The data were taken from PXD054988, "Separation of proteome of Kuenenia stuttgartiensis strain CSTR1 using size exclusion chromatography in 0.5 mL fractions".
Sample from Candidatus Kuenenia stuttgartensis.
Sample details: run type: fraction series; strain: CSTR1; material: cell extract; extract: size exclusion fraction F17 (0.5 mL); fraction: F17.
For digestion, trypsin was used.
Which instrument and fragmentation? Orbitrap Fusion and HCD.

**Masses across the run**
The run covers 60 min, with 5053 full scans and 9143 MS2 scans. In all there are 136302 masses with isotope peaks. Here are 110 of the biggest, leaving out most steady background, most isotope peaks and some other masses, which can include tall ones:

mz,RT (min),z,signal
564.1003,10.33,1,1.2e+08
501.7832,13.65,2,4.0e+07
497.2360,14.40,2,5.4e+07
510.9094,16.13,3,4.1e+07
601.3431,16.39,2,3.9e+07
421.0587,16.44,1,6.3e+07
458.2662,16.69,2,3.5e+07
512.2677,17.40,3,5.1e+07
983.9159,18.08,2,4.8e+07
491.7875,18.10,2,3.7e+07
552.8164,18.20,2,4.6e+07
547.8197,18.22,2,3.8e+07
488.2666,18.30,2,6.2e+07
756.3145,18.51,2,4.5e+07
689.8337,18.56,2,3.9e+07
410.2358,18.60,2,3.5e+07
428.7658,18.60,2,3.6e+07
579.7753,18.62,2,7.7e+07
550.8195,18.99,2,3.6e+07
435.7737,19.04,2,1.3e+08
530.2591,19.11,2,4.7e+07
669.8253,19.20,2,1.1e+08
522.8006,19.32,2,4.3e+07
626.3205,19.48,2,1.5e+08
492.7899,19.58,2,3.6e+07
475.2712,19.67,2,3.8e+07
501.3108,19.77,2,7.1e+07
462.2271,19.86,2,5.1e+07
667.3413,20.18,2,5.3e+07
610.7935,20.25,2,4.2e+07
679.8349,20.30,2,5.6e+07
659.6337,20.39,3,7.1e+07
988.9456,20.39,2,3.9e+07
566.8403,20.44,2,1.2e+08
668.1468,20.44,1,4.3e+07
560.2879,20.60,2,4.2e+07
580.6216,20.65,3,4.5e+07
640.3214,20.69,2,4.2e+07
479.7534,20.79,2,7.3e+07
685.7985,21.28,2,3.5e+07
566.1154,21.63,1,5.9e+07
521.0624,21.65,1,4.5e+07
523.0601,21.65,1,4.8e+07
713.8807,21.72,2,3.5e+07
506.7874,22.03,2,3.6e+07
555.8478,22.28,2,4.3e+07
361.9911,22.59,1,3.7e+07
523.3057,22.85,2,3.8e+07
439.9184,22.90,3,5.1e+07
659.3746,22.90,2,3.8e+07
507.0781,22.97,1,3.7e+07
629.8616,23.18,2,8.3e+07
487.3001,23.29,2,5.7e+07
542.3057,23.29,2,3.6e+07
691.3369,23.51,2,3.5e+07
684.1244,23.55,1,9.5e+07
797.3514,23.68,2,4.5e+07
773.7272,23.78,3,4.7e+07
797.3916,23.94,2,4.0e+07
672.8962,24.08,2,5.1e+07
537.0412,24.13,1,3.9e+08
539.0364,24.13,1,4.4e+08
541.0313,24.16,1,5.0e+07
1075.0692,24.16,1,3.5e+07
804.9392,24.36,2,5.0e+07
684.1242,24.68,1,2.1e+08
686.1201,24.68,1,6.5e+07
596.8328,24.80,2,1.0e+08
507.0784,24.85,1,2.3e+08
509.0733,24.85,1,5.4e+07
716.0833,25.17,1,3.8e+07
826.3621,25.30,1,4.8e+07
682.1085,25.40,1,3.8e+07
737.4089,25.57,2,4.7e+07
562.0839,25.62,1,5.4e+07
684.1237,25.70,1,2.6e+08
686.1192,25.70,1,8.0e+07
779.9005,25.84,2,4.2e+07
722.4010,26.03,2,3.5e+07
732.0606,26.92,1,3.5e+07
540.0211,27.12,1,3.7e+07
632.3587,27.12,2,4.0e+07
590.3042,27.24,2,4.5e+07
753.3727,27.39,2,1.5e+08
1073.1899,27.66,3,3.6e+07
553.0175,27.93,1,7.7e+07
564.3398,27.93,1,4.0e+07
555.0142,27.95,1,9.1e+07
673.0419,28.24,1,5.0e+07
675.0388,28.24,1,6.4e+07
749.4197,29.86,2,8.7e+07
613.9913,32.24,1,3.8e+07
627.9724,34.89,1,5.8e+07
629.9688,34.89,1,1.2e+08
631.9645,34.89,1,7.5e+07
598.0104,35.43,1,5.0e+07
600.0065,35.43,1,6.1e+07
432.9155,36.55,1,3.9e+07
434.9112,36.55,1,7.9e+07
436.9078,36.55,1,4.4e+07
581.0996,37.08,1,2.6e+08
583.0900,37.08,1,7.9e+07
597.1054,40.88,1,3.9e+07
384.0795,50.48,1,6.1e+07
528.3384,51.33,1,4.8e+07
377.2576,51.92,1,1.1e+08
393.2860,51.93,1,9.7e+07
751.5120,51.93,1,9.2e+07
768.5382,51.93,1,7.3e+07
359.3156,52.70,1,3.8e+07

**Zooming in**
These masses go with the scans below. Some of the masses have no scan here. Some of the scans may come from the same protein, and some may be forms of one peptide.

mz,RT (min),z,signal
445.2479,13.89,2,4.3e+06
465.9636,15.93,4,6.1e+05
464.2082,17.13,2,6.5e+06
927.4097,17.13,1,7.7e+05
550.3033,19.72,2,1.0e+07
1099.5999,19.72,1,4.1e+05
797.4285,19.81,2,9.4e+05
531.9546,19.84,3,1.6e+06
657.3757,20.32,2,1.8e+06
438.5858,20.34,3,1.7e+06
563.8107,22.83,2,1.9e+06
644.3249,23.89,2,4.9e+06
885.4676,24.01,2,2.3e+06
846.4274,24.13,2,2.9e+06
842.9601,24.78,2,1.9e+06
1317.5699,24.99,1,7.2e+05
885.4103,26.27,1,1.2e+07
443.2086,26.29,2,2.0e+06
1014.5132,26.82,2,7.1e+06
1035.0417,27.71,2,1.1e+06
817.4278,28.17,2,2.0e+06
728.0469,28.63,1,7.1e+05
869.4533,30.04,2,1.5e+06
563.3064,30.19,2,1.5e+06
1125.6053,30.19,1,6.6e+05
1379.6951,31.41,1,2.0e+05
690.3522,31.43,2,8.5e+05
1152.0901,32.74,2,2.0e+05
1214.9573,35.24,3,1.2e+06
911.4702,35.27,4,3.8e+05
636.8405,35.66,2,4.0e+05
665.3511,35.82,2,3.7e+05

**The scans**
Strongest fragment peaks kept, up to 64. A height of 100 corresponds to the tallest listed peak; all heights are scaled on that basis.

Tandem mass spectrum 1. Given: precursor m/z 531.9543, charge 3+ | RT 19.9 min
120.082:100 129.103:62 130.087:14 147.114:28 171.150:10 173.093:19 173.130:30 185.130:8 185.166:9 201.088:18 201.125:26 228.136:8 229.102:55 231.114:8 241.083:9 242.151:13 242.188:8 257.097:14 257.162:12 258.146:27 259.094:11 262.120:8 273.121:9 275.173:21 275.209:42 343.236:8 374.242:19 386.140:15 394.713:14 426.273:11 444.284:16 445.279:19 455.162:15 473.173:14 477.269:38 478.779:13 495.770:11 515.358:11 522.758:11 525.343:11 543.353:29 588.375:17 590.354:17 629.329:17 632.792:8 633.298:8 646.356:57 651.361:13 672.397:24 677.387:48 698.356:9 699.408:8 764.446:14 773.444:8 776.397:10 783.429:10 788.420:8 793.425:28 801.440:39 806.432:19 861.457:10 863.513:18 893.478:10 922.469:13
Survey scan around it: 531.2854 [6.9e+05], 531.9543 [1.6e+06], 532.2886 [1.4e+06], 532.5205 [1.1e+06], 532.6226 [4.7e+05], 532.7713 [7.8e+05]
Assigned peaks: 120.08 is Imm-F; 129.10 is y1-H2O; 646.36 is y6; 801.44 is b7; 173.13 is int. TV-CO; 543.35 is b5; 793.43 is y7; 147.11 is y1; 258.15 is y2-NH3; 201.13 is int. TV; 672.40 is b6; 275.17 is y2; 374.24 is y3; 445.28 is y4; 629.33 is y6-NH3; 444.28 is b4; 130.09 is y1-NH3; 922.47 is y8; 257.16 is y2-H2O; 525.34 is b5-H2O; 515.36 is a5; 426.27 is b4-H2O; 259.09 is int. EE; 783.43 is b7-H2O; 776.40 is y7-NH3; 273.12 is int. NSA; 241.08 is int. EE-H2O; 262.12 is int. FN; 228.14 is int. VQ; 773.44 is a7; 242.19 is b2; 343.24 is b3
Call: KITTVEEFNSAVQK 99%

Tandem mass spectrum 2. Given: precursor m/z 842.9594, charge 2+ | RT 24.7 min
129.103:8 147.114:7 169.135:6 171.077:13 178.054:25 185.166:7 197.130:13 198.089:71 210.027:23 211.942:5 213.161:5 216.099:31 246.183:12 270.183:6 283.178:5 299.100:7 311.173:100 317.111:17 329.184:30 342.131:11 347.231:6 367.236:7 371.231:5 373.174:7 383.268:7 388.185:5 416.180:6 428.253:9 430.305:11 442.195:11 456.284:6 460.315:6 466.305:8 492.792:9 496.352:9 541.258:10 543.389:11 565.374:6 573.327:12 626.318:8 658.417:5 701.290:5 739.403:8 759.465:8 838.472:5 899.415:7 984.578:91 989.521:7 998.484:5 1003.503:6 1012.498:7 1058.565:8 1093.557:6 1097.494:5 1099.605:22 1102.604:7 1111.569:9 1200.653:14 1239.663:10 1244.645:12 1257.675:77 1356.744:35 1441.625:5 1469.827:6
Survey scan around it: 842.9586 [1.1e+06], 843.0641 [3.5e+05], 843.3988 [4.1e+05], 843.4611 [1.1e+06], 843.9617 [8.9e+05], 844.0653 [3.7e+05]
Assigned peaks: 311.17 is b3-H2O; 984.58 is y9; 1257.68 is y12; 198.09 is b2-H2O; 1356.74 is y13; 216.10 is b2; 329.18 is b3; 1099.61 is y10; 1200.65 is y11; 246.18 is y2; 442.20 is int. TDPQ; 543.39 is y5; 430.31 is y4; 1239.66 is y12-H2O; 428.25 is b4; 492.79 is y9 2+; 129.10 is y1-H2O; 626.32 is int. PQTDIA; 759.47 is y7; 147.11 is y1; 185.17 is int. IV-CO; 373.17 is int. VGTD; 1469.83 is y14; 270.18 is int. IVG; 371.23 is int. TIVG; 213.16 is int. IV; 658.42 is y6
Call: (cam)-GTIVGTDPQTDIAIVK 70% / something unlisted 30%

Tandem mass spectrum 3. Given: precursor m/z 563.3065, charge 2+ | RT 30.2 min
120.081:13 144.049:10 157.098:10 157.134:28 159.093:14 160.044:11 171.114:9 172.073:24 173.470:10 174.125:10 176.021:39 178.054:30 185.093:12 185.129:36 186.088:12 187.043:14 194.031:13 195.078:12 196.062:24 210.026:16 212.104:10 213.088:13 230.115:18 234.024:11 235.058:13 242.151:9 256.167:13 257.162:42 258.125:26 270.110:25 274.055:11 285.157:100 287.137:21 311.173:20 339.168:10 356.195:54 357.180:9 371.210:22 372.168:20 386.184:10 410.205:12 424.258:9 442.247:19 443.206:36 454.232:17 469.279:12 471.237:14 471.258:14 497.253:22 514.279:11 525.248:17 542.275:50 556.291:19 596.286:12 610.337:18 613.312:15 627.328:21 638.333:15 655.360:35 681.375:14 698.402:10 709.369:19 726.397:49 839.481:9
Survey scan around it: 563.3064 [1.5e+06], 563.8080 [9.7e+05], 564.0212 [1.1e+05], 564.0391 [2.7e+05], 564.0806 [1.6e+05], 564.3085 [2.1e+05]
Assigned peaks: 285.16 is b3; 356.20 is int. AIGN; 542.28 is b5; 726.40 is b7; 257.16 is a3; 443.21 is int. GQWA; 655.36 is b6; 270.11 is y3-NH3; 371.21 is int. WAI; 287.14 is y3; 372.17 is int. GQW; 709.37 is b7-NH3; 442.25 is int. WAIA; 230.12 is y2; 454.23 is y5-NH3; 525.25 is b5-NH3; 638.33 is b6-NH3; 471.24 is b4; 471.26 is y5; 159.09 is Imm-W; 213.09 is y2-NH3; 256.17 is int. AIA; 514.28 is a5; 698.40 is a7; 212.10 is y2-H2O; 157.10 is b2; 386.18 is int. QWA; 242.15 is int. AIG; 839.48 is b8
Call: VGQWAIAIGNP 99%

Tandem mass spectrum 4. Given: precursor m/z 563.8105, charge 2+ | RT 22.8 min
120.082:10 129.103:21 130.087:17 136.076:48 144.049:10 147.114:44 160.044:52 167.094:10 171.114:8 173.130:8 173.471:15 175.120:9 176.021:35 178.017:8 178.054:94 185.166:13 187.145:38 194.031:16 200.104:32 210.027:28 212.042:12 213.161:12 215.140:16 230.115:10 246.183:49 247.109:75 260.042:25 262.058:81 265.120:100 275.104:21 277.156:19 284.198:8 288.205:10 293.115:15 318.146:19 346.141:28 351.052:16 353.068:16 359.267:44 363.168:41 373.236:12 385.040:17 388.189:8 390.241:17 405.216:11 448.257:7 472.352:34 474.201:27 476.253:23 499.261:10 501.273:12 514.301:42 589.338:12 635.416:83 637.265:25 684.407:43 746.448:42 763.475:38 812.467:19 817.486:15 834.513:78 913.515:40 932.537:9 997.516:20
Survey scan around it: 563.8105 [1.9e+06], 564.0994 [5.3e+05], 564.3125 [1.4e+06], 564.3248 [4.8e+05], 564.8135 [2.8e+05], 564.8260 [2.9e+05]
Assigned peaks: 265.12 is a2; 635.42 is y5; 834.51 is y7; 246.18 is y2; 136.08 is Imm-Y; 359.27 is y3; 147.11 is y1; 746.45 is y6-NH3; 363.17 is int. YAQ; 763.48 is y6; 472.35 is y4; 346.14 is b3-H2O; 474.20 is b4-H2O; 637.27 is b5-H2O; 476.25 is int. AQYI; 275.10 is b2-H2O; 129.10 is y1-H2O; 130.09 is y1-NH3; 390.24 is int. YII; 293.12 is b2; 817.49 is y7-NH3; 405.22 is int. QYI
Call: EYAQYIIVK 99%

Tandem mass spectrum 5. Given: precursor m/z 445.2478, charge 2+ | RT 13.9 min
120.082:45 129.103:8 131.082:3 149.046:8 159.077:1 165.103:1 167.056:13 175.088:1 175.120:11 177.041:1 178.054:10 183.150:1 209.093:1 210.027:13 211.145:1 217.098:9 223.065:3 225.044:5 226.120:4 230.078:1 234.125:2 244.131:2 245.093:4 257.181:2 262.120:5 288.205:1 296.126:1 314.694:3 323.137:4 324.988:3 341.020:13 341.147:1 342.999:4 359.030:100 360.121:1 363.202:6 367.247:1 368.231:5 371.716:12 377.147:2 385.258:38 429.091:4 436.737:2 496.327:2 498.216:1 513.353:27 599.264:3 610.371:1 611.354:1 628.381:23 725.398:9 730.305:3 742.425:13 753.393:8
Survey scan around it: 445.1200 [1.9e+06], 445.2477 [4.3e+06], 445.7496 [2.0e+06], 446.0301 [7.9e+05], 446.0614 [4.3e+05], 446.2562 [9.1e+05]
Assigned peaks: 120.08 is Imm-F; 385.26 is y3; 513.35 is y4; 628.38 is y5; 742.43 is y6; 371.72 is y6 2+; 175.12 is y1; 725.40 is y6-NH3; 363.20 is y6-NH3 2+; 262.12 is b2; 368.23 is y3-NH3; 245.09 is b2-NH3; 314.69 is y5 2+; 244.13 is int. DK; 377.15 is b3; 436.74 is prec-NH3 2+; 234.13 is a2; 257.18 is y4 2+; 496.33 is y4-NH3; 288.21 is y2; 230.08 is int. ND; 183.15 is int. PI-CO; 611.35 is y5-NH3; 367.25 is y3-H2O; 360.12 is b3-NH3; 211.15 is int. PI; 610.37 is y5-H2O
Call: FNDKPIR 99%

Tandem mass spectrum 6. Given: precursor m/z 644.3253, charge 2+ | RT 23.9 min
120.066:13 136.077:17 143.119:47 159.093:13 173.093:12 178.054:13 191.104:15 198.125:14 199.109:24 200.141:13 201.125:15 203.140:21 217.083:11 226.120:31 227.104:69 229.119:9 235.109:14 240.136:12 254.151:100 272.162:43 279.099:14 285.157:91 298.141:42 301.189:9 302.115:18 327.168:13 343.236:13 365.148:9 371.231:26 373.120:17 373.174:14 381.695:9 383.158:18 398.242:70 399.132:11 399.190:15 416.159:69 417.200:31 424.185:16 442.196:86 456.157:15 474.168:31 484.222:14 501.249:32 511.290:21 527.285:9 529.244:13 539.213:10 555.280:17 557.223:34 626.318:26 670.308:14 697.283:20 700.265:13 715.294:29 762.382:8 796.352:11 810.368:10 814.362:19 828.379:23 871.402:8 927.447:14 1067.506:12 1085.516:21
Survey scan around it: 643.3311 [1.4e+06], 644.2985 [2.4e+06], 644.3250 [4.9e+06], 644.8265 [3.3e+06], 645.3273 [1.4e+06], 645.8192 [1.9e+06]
Assigned peaks: 254.15 is b3-H2O; 272.16 is b3; 371.23 is b4; 626.32 is b7-H2O; 1085.52 is b11; 203.14 is y2; 511.29 is b6-H2O; 343.24 is a4; 1067.51 is b11-H2O
Call: GTIVGTDPQTDIA 60% / something unlisted 40%

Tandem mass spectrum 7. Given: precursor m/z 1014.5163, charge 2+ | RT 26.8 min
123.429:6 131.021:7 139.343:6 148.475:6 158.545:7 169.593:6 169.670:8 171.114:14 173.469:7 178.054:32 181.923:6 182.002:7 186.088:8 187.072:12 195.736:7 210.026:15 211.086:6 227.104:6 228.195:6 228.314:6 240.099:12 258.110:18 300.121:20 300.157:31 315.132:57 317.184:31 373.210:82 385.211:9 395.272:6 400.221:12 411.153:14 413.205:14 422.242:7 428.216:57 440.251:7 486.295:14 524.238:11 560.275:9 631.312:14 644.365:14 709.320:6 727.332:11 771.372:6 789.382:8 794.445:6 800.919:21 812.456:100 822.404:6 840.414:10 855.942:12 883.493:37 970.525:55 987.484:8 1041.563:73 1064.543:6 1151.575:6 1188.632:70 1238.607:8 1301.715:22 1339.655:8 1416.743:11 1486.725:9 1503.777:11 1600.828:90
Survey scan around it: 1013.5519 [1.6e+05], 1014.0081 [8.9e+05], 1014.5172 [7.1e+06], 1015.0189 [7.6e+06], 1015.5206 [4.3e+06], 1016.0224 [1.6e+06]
Assigned peaks: 812.46 is y8; 1600.83 is y16; 373.21 is y3; 1041.56 is y11; 1188.63 is y12; 428.22 is b4; 970.53 is y10; 883.49 is y9; 300.16 is b3; 1301.72 is y13; 800.92 is y16 2+; 300.12 is int. PSD; 258.11 is int. EQ; 486.30 is y4; 644.37 is y6; 413.21 is int. PSDL; 631.31 is int. PSDLFA; 171.11 is b2; 855.94 is y17-H2O 2+; 240.10 is int. EQ-H2O; 400.22 is a4; 187.07 is int. GE; 1416.74 is y14; 1503.78 is y15; 727.33 is b7; 840.41 is b8; 560.28 is int. PSDLF; 987.48 is b9; 440.25 is int. PAGTL; 709.32 is b7-H2O; 794.45 is y8-H2O; 227.10 is int. PE; 822.40 is b8-H2O
Call: IGEQPSDLFASAPAGTLPEK 99%
Looks chimeric with: ANEIIFTSSGTEANNFAIK (2+, m/z 1014.01): 186.09 is b2; 315.13 is b3; 1064.54 is y10; 1151.58 is y11; 1238.61 is y12; 1339.66 is y13; 1486.73 is y14

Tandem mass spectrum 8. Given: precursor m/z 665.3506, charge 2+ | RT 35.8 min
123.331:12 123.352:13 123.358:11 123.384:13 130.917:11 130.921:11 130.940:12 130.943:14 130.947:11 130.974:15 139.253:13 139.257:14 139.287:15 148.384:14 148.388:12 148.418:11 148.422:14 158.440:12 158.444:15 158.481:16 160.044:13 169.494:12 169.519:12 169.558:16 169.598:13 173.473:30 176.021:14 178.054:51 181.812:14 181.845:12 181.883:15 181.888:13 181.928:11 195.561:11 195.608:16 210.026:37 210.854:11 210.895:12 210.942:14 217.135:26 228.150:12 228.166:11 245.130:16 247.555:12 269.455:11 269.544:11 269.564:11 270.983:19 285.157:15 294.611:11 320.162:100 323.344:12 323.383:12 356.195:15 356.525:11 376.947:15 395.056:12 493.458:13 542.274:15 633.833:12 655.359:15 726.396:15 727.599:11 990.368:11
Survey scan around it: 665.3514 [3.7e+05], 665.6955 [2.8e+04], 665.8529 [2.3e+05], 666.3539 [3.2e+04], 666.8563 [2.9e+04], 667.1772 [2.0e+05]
Against scan 3, the neutral mass is about 204.09 Da heavier. Shared peaks include scan 3's b3, b5, b6 and b7.
Assigned peaks: 320.16 is y3; 655.36 is b6; 285.16 is b3; 726.40 is b7; 542.27 is b5
Call: VGQWAIAIGNPFG 80% / something unlisted 20%

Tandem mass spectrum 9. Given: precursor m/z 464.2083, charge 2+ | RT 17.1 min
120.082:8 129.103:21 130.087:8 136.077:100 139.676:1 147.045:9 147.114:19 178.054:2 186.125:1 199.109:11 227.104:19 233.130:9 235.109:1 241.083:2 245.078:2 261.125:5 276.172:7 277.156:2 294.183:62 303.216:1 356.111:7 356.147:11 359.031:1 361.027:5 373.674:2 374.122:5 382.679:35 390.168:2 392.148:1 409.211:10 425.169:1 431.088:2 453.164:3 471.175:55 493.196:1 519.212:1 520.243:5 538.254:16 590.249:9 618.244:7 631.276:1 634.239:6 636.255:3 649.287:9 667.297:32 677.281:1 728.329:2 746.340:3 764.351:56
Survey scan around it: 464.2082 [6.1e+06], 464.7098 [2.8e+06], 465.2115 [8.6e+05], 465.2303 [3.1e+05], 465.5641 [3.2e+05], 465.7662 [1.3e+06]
Assigned peaks: 136.08 is Imm-Y; 294.18 is y2; 764.35 is y6; 471.18 is int. PEED; 382.68 is y6 2+; 667.30 is y5; 129.10 is y1-H2O; 147.11 is y1; 227.10 is int. PE; 538.25 is y4; 356.15 is int. PEE; 199.11 is int. PE-CO; 409.21 is y3; 649.29 is y5-H2O; 233.13 is a2; 120.08 is Imm-F; 130.09 is y1-NH3; 618.24 is int. PEEDF; 356.11 is int. EED-H2O; 276.17 is y2-H2O; 634.24 is b5; 374.12 is int. EED; 520.24 is y4-H2O; 261.13 is b2; 746.34 is y6-H2O; 245.08 is int. ED; 277.16 is y2-NH3; 390.17 is b3; 373.67 is y6-H2O 2+; 392.15 is int. EDF; 519.21 is b4
Call: YPEEDFK 99%

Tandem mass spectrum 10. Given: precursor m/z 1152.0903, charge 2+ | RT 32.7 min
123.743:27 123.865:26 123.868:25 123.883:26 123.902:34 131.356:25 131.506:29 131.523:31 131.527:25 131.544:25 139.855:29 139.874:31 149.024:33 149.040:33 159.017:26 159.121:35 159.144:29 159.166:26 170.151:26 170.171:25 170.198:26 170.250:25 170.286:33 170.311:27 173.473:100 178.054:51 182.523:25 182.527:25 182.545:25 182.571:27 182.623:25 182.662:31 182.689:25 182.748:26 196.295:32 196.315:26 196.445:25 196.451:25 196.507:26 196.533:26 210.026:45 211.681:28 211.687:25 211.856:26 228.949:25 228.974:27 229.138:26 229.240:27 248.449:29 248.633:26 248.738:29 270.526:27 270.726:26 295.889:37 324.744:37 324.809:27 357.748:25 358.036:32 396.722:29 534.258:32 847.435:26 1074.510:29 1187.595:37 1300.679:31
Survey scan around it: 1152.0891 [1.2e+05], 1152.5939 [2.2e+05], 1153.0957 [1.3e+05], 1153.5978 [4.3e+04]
Assigned peaks: 1187.60 is y11; 534.26 is b5; 1300.68 is y12; 1074.51 is y10
Call: SFEVAIAEGVIISDVQENSPAK 60% / something unlisted 40%

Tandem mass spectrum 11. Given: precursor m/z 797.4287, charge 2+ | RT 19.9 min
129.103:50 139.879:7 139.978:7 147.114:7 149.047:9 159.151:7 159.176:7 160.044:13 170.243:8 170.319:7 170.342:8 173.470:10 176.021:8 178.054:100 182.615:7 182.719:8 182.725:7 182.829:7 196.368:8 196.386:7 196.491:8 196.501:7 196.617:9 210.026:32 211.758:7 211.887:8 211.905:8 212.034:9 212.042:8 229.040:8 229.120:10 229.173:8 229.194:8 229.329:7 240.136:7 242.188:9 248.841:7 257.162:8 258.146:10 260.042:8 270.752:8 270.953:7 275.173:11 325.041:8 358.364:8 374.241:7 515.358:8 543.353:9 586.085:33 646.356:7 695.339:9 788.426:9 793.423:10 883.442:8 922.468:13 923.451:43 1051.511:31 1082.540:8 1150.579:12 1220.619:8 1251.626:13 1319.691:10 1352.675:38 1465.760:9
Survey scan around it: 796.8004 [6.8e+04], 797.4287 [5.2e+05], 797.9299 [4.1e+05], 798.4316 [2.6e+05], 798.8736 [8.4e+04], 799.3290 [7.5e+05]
Same neutral mass as scan 1, in a different charge state and at about the same time. The peaks in common include scan 1's b2, b5, y1, y2, y3, y6, y7 and y8.
Assigned peaks: 129.10 is y1-H2O; 1352.68 is y12; 1051.51 is y9; 922.47 is y8; 1251.63 is y11; 1150.58 is y10; 275.17 is y2; 793.42 is y7; 258.15 is y2-NH3; 1319.69 is b12; 543.35 is b5; 242.19 is b2; 788.43 is prec-H2O 2+; 1465.76 is y13; 1220.62 is b11; 515.36 is a5; 257.16 is y2-H2O; 374.24 is y3; 646.36 is y6; 147.11 is y1
Call: KITTVEEFNSAVQK 99%

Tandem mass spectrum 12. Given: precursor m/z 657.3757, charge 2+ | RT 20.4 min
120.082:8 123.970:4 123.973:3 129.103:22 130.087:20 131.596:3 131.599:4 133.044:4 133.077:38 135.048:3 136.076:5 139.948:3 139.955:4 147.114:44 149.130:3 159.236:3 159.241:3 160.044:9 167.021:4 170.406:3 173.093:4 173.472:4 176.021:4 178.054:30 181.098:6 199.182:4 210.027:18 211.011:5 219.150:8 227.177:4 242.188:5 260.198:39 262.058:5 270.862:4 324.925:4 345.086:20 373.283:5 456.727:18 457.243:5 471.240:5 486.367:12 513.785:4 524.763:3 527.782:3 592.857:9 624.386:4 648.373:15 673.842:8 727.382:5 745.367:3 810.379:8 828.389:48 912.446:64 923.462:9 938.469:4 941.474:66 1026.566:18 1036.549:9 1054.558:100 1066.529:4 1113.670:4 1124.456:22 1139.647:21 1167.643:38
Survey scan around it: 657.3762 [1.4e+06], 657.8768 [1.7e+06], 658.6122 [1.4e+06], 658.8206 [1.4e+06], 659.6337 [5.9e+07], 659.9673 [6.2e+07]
Assigned peaks: 1054.56 is b10; 941.47 is b9; 828.39 is b8; 147.11 is y1; 260.20 is y2; 1167.64 is b11; 129.10 is y1-H2O; 1139.65 is a11; 130.09 is y1-NH3; 1026.57 is a10; 648.37 is prec-H2O 2+; 486.37 is y4; 592.86 is y11 2+; 1036.55 is b10-H2O; 923.46 is b9-H2O; 810.38 is b8-H2O; 242.19 is y2-H2O; 471.24 is b9 2+; 373.28 is y3; 199.18 is int. II-CO; 227.18 is int. II; 1113.67 is y10; 173.09 is a2; 527.78 is b10 2+
Call: EAGLERGDIIIK 95%

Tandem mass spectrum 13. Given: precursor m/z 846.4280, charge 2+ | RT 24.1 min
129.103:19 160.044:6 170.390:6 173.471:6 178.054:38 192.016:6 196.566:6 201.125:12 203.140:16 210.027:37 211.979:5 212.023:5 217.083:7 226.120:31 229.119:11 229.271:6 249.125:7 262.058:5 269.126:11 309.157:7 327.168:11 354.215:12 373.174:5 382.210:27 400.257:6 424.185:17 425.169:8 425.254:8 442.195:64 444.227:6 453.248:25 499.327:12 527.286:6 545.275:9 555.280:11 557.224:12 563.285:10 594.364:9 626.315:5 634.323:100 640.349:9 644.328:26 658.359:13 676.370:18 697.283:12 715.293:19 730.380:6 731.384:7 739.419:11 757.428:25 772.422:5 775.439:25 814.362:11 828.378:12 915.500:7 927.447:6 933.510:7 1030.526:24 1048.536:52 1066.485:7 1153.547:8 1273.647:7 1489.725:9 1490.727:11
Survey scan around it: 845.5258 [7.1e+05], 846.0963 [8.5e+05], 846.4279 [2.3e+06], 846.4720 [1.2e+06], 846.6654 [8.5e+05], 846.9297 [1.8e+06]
Assigned peaks: 442.20 is int. TDPQ; 1048.54 is b10; 644.33 is y6; 775.44 is b7; 757.43 is b7-H2O; 1030.53 is b10-H2O; 676.37 is b6; 203.14 is y2; 658.36 is b6-H2O; 1490.73 is b14 M+1; 555.28 is int. PQTDI; 327.17 is int. PQT; 563.29 is b5; 1489.73 is b14; 545.28 is b5-H2O; 309.16 is int. PQT-H2O; 915.50 is b9-H2O; 1273.65 is b12; 933.51 is b9; 249.13 is a2; 400.26 is int. KGTI; 444.23 is b4-H2O; 626.32 is y6-H2O; 373.17 is int. VGTD
Call: EFKGTIVGTDPQTDIA 90%

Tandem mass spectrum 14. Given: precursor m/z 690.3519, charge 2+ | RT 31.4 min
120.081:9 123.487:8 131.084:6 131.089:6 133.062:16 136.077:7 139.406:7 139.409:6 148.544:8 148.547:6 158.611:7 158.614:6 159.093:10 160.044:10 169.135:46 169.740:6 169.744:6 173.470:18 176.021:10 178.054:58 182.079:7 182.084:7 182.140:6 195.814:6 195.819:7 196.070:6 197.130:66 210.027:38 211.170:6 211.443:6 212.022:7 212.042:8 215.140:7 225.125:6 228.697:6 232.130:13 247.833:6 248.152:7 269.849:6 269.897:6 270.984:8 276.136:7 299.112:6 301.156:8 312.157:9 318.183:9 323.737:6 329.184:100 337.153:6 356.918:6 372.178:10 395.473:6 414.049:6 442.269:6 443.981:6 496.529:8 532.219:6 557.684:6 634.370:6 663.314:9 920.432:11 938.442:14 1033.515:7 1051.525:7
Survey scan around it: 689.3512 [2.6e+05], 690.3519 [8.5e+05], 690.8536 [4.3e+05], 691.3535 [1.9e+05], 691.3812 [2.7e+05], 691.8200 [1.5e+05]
Assigned peaks: 329.18 is y3; 133.06 is y1; 938.44 is b10; 232.13 is y2; 920.43 is b10-H2O; 318.18 is int. IGF; 120.08 is Imm-F; 312.16 is y3-NH3; 663.31 is b7; 276.14 is int. GFA; 136.08 is Imm-Y; 1051.53 is b11; 1033.52 is b11-H2O; 532.22 is b6-H2O; 442.27 is y4
Call: SGGYQGIGFAIPVN 90%

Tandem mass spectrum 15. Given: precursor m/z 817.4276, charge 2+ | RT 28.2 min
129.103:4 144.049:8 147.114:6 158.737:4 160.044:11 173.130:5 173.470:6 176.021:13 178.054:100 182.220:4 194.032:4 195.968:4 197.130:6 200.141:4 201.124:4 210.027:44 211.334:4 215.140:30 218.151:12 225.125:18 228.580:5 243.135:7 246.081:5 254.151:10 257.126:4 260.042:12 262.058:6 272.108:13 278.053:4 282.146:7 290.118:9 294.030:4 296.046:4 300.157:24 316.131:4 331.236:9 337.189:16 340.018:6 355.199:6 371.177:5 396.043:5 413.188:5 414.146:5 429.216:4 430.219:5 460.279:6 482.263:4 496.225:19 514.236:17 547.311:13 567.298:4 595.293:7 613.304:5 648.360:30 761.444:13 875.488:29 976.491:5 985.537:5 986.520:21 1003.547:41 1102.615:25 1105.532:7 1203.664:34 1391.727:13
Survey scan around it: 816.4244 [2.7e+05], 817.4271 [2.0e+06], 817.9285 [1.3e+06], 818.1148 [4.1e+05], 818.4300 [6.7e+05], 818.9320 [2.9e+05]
Assigned peaks: 1003.55 is y9; 1203.66 is y11; 648.36 is y6; 215.14 is a2; 875.49 is y8; 1102.62 is y10; 300.16 is b3; 986.52 is y9-NH3; 225.13 is b2-H2O; 514.24 is b5-H2O; 547.31 is y5; 761.44 is y7; 272.11 is int. GMT-H2O; 1391.73 is y13; 218.15 is y2; 290.12 is int. GMT; 331.24 is y3; 243.14 is b2; 282.15 is b3-H2O; 460.28 is y4; 147.11 is y1; 985.54 is y9-H2O; 613.30 is b6-H2O; 413.19 is b4-H2O; 201.12 is y2-NH3; 129.10 is y1-H2O; 200.14 is y2-H2O
Call: ELGMTVQNITSEIAK 99%

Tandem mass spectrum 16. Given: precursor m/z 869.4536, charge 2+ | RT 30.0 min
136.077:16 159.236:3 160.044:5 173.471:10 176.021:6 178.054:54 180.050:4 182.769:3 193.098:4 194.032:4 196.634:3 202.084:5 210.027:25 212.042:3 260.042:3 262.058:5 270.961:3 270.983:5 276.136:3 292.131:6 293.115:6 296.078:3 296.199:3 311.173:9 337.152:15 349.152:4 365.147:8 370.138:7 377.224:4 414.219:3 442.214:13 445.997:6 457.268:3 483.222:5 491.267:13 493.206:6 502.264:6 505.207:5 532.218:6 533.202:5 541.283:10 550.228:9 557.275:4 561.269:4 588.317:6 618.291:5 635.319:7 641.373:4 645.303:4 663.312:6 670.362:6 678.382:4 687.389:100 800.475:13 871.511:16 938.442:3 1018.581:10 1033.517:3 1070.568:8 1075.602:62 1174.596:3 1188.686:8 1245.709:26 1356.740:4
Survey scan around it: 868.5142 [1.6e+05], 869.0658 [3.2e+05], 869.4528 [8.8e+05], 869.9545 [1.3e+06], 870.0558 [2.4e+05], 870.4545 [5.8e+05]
Against scan 14, the neutral mass is about 358.20 Da heavier. Shared peaks include scan 14's b7 and b10. Shifted by that mass: that scan's y1 to 491.27 (y4 here), y3 to 687.39 (y6 here), y4 to 800.48 (y7 here).
Assigned peaks: 687.39 is y6; 1075.60 is y10; 1245.71 is y12; 136.08 is Imm-Y; 871.51 is y8; 337.15 is a4; 800.48 is y7; 491.27 is y4; 442.21 is int. PVNM; 541.28 is int. PVNMV; 1018.58 is y9; 311.17 is int. PVN; 550.23 is b6; 1188.69 is y11; 365.15 is b4; 635.32 is a7; 670.36 is y6-NH3; 663.31 is b7; 532.22 is b6-H2O; 292.13 is int. YQ; 493.21 is b5; 533.20 is b6-NH3; 202.08 is b3; 1356.74 is y13-NH3; 645.30 is b7-H2O; 349.15 is int. GYQ; 377.22 is y3; 938.44 is b10; 276.14 is int. GFA; 1033.52 is b11-H2O
Call: SGGYQGIGFAIPVNMVK 99%

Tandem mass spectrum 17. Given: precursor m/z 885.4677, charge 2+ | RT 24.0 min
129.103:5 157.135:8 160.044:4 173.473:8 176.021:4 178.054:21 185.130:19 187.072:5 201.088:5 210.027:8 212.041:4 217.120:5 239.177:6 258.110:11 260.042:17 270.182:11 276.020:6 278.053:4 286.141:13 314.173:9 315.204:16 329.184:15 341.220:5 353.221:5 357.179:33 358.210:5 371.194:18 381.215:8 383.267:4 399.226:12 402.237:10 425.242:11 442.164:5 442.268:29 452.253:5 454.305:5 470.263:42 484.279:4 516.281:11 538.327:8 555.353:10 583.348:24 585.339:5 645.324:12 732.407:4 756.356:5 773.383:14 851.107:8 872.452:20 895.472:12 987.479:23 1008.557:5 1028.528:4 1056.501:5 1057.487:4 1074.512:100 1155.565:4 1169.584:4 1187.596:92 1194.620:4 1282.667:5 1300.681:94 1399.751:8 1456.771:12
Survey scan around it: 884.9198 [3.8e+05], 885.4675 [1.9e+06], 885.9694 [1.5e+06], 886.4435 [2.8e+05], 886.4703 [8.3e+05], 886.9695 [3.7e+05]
Assigned peaks: 1074.51 is y10; 1300.68 is y12; 1187.60 is y11; 470.26 is b5; 357.18 is int. VQE; 442.27 is a5; 583.35 is b6; 987.48 is y9; 872.45 is y8; 185.13 is b2; 371.19 is b4; 315.20 is y3; 773.38 is y7; 286.14 is int. EGV; 1456.77 is y14; 645.32 is y6; 399.23 is int. EGVI; 258.11 is int. QE; 516.28 is y5; 270.18 is int. GVI; 555.35 is a6; 402.24 is y4; 314.17 is b3; 157.14 is a2; 1399.75 is y13; 1282.67 is y12-H2O; 187.07 is int. EG; 452.25 is b5-H2O; 129.10 is y1-H2O; 1056.50 is y10-H2O; 201.09 is int. AE; 756.36 is y7-NH3; 383.27 is int. GVII; 1169.58 is y11-H2O; 1057.49 is y10-NH3
Call: IAEGVIISDVQENSPAK 99%

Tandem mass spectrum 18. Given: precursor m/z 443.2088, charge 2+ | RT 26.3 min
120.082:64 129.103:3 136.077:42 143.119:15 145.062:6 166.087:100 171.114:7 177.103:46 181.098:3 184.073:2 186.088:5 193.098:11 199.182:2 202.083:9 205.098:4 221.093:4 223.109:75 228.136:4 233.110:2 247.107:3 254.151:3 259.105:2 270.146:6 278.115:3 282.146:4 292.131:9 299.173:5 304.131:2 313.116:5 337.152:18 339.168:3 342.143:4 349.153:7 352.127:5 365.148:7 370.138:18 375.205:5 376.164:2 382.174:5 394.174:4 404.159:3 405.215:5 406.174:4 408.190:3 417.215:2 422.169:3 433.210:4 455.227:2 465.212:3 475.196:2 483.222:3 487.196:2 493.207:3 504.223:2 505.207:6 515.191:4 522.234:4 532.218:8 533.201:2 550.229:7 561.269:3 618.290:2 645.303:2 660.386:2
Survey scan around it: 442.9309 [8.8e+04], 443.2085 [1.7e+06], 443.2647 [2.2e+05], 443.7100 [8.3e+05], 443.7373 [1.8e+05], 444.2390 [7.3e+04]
Relative to scan 16, this peptide measures about 852.49 Da lighter. Recurring here: scan 16's b3, b4, b5 and b6. Shifted by that mass: scan 16's y9 to 166.09 (y1 here), y10 to 223.11 (y2 here).
Assigned peaks: 166.09 is y1; 223.11 is y2; 120.08 is Imm-F; 136.08 is Imm-Y; 337.15 is a4; 143.12 is int. GI-CO; 193.10 is int. GY-CO; 202.08 is b3; 292.13 is int. YQ; 532.22 is b6-H2O; 550.23 is b6; 349.15 is int. GYQ; 365.15 is b4; 171.11 is int. GI; 145.06 is b2; 186.09 is int. QG; 375.21 is y4-H2O; 299.17 is int. QGI; 221.09 is int. GY; 205.10 is y2-H2O; 406.17 is int. GGYQ; 228.14 is int. GIG; 522.23 is a6; 465.21 is a5; 278.12 is int. GGY; 493.21 is b5; 533.20 is b6-NH3; 475.20 is b5-H2O; 645.30 is b7-H2O; 184.07 is b3-H2O
Call: SGGYQGIGF 99%

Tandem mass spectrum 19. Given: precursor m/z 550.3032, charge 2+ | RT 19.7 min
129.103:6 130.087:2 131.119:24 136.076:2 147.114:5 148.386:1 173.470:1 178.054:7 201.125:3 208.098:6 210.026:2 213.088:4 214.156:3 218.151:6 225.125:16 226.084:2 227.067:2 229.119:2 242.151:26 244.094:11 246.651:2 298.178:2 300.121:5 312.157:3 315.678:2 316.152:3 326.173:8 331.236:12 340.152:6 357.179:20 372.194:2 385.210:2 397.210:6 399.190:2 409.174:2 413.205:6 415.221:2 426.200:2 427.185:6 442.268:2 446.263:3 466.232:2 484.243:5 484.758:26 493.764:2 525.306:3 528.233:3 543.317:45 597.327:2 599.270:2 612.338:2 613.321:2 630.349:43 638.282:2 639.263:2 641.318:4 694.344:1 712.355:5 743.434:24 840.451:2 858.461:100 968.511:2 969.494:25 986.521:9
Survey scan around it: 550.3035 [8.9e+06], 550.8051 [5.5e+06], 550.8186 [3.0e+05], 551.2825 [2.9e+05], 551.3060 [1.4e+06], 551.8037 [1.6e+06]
Assigned peaks: 858.46 is y8; 543.32 is y5; 630.35 is y6; 484.76 is y9-H2O 2+; 242.15 is b2; 969.49 is y9-NH3; 743.43 is y7; 357.18 is b3; 225.13 is b2-NH3; 331.24 is y3; 244.09 is int. QD; 986.52 is y9; 326.17 is int. PDL; 218.15 is y2; 413.21 is int. DISP; 397.21 is int. PDLA; 340.15 is b3-NH3; 129.10 is y1-H2O; 300.12 is int. SPD; 147.11 is y1; 213.09 is int. PD; 201.13 is y2-NH3; 316.15 is int. DIS; 214.16 is a2; 446.26 is y4; 525.31 is y5-H2O; 968.51 is y9-H2O; 612.34 is y6-H2O; 493.76 is y9 2+; 130.09 is y1-NH3; 229.12 is int. DI; 298.18 is int. ISP; 840.45 is y8-H2O; 613.32 is y6-NH3; 315.68 is y6 2+
Call: IQDISPDLAK 99%

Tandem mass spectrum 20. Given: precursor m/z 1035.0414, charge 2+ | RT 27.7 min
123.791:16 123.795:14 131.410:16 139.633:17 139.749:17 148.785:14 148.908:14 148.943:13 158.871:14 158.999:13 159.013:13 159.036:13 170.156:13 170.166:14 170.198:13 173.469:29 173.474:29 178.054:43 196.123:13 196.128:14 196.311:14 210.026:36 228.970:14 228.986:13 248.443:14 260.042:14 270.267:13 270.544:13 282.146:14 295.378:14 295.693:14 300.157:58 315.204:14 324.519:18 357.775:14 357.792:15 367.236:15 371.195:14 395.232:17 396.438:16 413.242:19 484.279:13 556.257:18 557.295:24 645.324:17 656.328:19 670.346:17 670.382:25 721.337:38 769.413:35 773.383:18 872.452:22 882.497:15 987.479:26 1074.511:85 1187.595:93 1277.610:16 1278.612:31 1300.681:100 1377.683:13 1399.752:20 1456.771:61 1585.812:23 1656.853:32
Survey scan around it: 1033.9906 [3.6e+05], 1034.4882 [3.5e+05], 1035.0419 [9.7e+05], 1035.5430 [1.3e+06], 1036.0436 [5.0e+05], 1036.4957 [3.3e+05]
Against scan 17, this peptide measures about 299.15 Da heavier. Shared peaks include scan 17's y7, y8, y9, y10, y11, y12, y13 and y14. Shifted by that mass: that scan's b2 to 484.28 (b5 here), b4 to 670.35 (b7 here), b5 to 769.41 (b8 here), b6 to 882.50 (b9 here).
Assigned peaks: 1300.68 is y12; 1187.60 is y11; 1074.51 is y10; 1456.77 is y14; 300.16 is b3; 769.41 is b8; 1656.85 is y16; 987.48 is y9; 1585.81 is y15; 872.45 is y8; 1399.75 is y13; 413.24 is b4; 773.38 is y7; 670.35 is b7; 395.23 is b4-H2O; 645.32 is y6; 882.50 is b9; 371.20 is int. IAEG; 315.20 is y3; 282.15 is b3-H2O; 484.28 is b5
Call: EVAIAEGVIISDVQENSPAK 99%

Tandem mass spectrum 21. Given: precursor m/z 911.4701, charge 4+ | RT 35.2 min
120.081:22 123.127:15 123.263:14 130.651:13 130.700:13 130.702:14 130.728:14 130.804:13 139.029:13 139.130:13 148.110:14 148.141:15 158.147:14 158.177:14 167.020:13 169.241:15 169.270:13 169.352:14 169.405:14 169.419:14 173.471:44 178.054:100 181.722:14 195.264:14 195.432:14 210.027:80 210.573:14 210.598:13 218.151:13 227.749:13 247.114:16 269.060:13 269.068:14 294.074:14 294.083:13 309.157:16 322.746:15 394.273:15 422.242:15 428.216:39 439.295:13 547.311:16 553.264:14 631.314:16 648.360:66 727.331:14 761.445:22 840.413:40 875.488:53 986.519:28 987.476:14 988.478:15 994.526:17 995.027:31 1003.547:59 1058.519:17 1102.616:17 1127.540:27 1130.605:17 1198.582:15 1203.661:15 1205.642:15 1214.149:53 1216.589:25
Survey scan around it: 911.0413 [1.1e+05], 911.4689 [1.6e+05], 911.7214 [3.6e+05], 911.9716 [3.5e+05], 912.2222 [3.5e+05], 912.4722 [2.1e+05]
Against scan 7, the neutral mass is about 1614.83 Da heavier. Shared peaks include that scan's b4, b7, b8 and b9.
Assigned peaks: 648.36 is y6; 1003.55 is y9; 1214.15 is y23 2+; 875.49 is y8; 840.41 is b8; 428.22 is b4; 995.03 is y18 2+ M+1; 986.52 is y9-NH3; 1127.54 is b11-H2O; 1216.59 is b12; 120.08 is Imm-F; 761.45 is y7; 1058.52 is b10; 1102.62 is y10; 994.53 is y18 2+; 631.31 is int. PSDLFA; 547.31 is y5; 1205.64 is y23-NH3 2+; 1198.58 is b12-H2O; 1203.66 is y11; 988.48 is b9 M+1; 987.48 is b9; 727.33 is b7; 218.15 is y2
Call: IGEQPSDLFASAPAGTLPEKELGMTVQNITSEIAK 90%

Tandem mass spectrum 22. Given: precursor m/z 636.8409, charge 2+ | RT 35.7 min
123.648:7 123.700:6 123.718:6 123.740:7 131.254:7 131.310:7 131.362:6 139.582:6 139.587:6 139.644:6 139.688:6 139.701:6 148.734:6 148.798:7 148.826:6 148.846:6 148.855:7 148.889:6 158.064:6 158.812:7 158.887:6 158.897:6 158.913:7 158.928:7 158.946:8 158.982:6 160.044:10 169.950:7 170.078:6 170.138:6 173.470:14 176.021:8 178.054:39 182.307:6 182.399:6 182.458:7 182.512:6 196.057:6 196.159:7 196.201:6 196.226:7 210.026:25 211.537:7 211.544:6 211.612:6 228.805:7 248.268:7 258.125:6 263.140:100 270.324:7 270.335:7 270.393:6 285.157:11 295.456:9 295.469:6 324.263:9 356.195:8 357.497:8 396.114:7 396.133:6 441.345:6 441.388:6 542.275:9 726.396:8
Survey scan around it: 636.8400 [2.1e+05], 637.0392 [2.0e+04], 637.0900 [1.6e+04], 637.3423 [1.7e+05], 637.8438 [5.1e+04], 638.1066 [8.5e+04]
Compared with scan 3, this peptide measures about 147.07 Da heavier. Recurring here: scan 3's b3, b5 and b7.
Assigned peaks: 263.14 is y2; 285.16 is b3; 542.28 is b5; 356.20 is int. AIGN; 726.40 is b7
Call: VGQWAIAIGNPF 60% / something unlisted 40%

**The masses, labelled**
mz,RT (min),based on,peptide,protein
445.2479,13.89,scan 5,FNDKPIR,degP
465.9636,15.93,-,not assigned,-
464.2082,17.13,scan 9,YPEEDFK,degP
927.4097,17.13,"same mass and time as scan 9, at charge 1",YPEEDFK,degP
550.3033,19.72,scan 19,IQDISPDLAK,degP
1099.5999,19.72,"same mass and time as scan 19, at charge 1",IQDISPDLAK,degP
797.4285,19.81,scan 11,KITTVEEFNSAVQK,degP
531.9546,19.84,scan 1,KITTVEEFNSAVQK,degP
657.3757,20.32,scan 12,EAGLERGDIIIK,degP
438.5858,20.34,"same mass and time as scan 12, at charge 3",EAGLERGDIIIK,degP
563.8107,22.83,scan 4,EYAQYIIVK,degP
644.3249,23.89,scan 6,GTIVGTDPQTDIA (uncertain),"degP, if the peptide is right"
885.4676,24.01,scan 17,IAEGVIISDVQENSPAK,degP
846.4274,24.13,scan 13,EFKGTIVGTDPQTDIA,degP
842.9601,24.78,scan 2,(cam)-GTIVGTDPQTDIAIVK (uncertain),"degP, if the peptide is right"
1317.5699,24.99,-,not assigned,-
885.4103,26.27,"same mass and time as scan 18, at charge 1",SGGYQGIGF,degP
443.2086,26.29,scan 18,SGGYQGIGF,degP
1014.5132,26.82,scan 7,IGEQPSDLFASAPAGTLPEK,degP
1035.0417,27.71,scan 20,EVAIAEGVIISDVQENSPAK,degP
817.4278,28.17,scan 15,ELGMTVQNITSEIAK,degP
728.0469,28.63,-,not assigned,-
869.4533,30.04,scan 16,SGGYQGIGFAIPVNMVK,degP
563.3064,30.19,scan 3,VGQWAIAIGNP,degP
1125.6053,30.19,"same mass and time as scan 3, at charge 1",VGQWAIAIGNP,degP
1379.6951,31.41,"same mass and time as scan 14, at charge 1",SGGYQGIGFAIPVN,degP
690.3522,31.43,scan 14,SGGYQGIGFAIPVN,degP
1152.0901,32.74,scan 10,SFEVAIAEGVIISDVQENSPAK (uncertain),"degP, if the peptide is right"
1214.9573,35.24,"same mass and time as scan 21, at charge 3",IGEQPSDLFASAPAGTLPEKELGMTVQNITSEIAK,degP
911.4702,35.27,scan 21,IGEQPSDLFASAPAGTLPEKELGMTVQNITSEIAK,degP
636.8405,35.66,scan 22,VGQWAIAIGNPF (uncertain),"degP, if the peptide is right"
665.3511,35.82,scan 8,VGQWAIAIGNPFG (uncertain),"degP, if the peptide is right"

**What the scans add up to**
- Scans 1, 3, 4, 5, 7, 9, 11, 12, 13, 14, 15, 16, 17, 18, 19, 20 and 21: 16 peptides of Probable periplasmic serine endoprotease DegP-like (degP, Q1Q2D9, Kuenenia stuttgartiensis). These scans cover residues 123-129, 168-183, 205-215, 277-293, 314-323, 326-364, 399-433, 472-485 and 500-508 of its 512 residues. Scans 2, 6, 8, 10 and 22 may belong here too.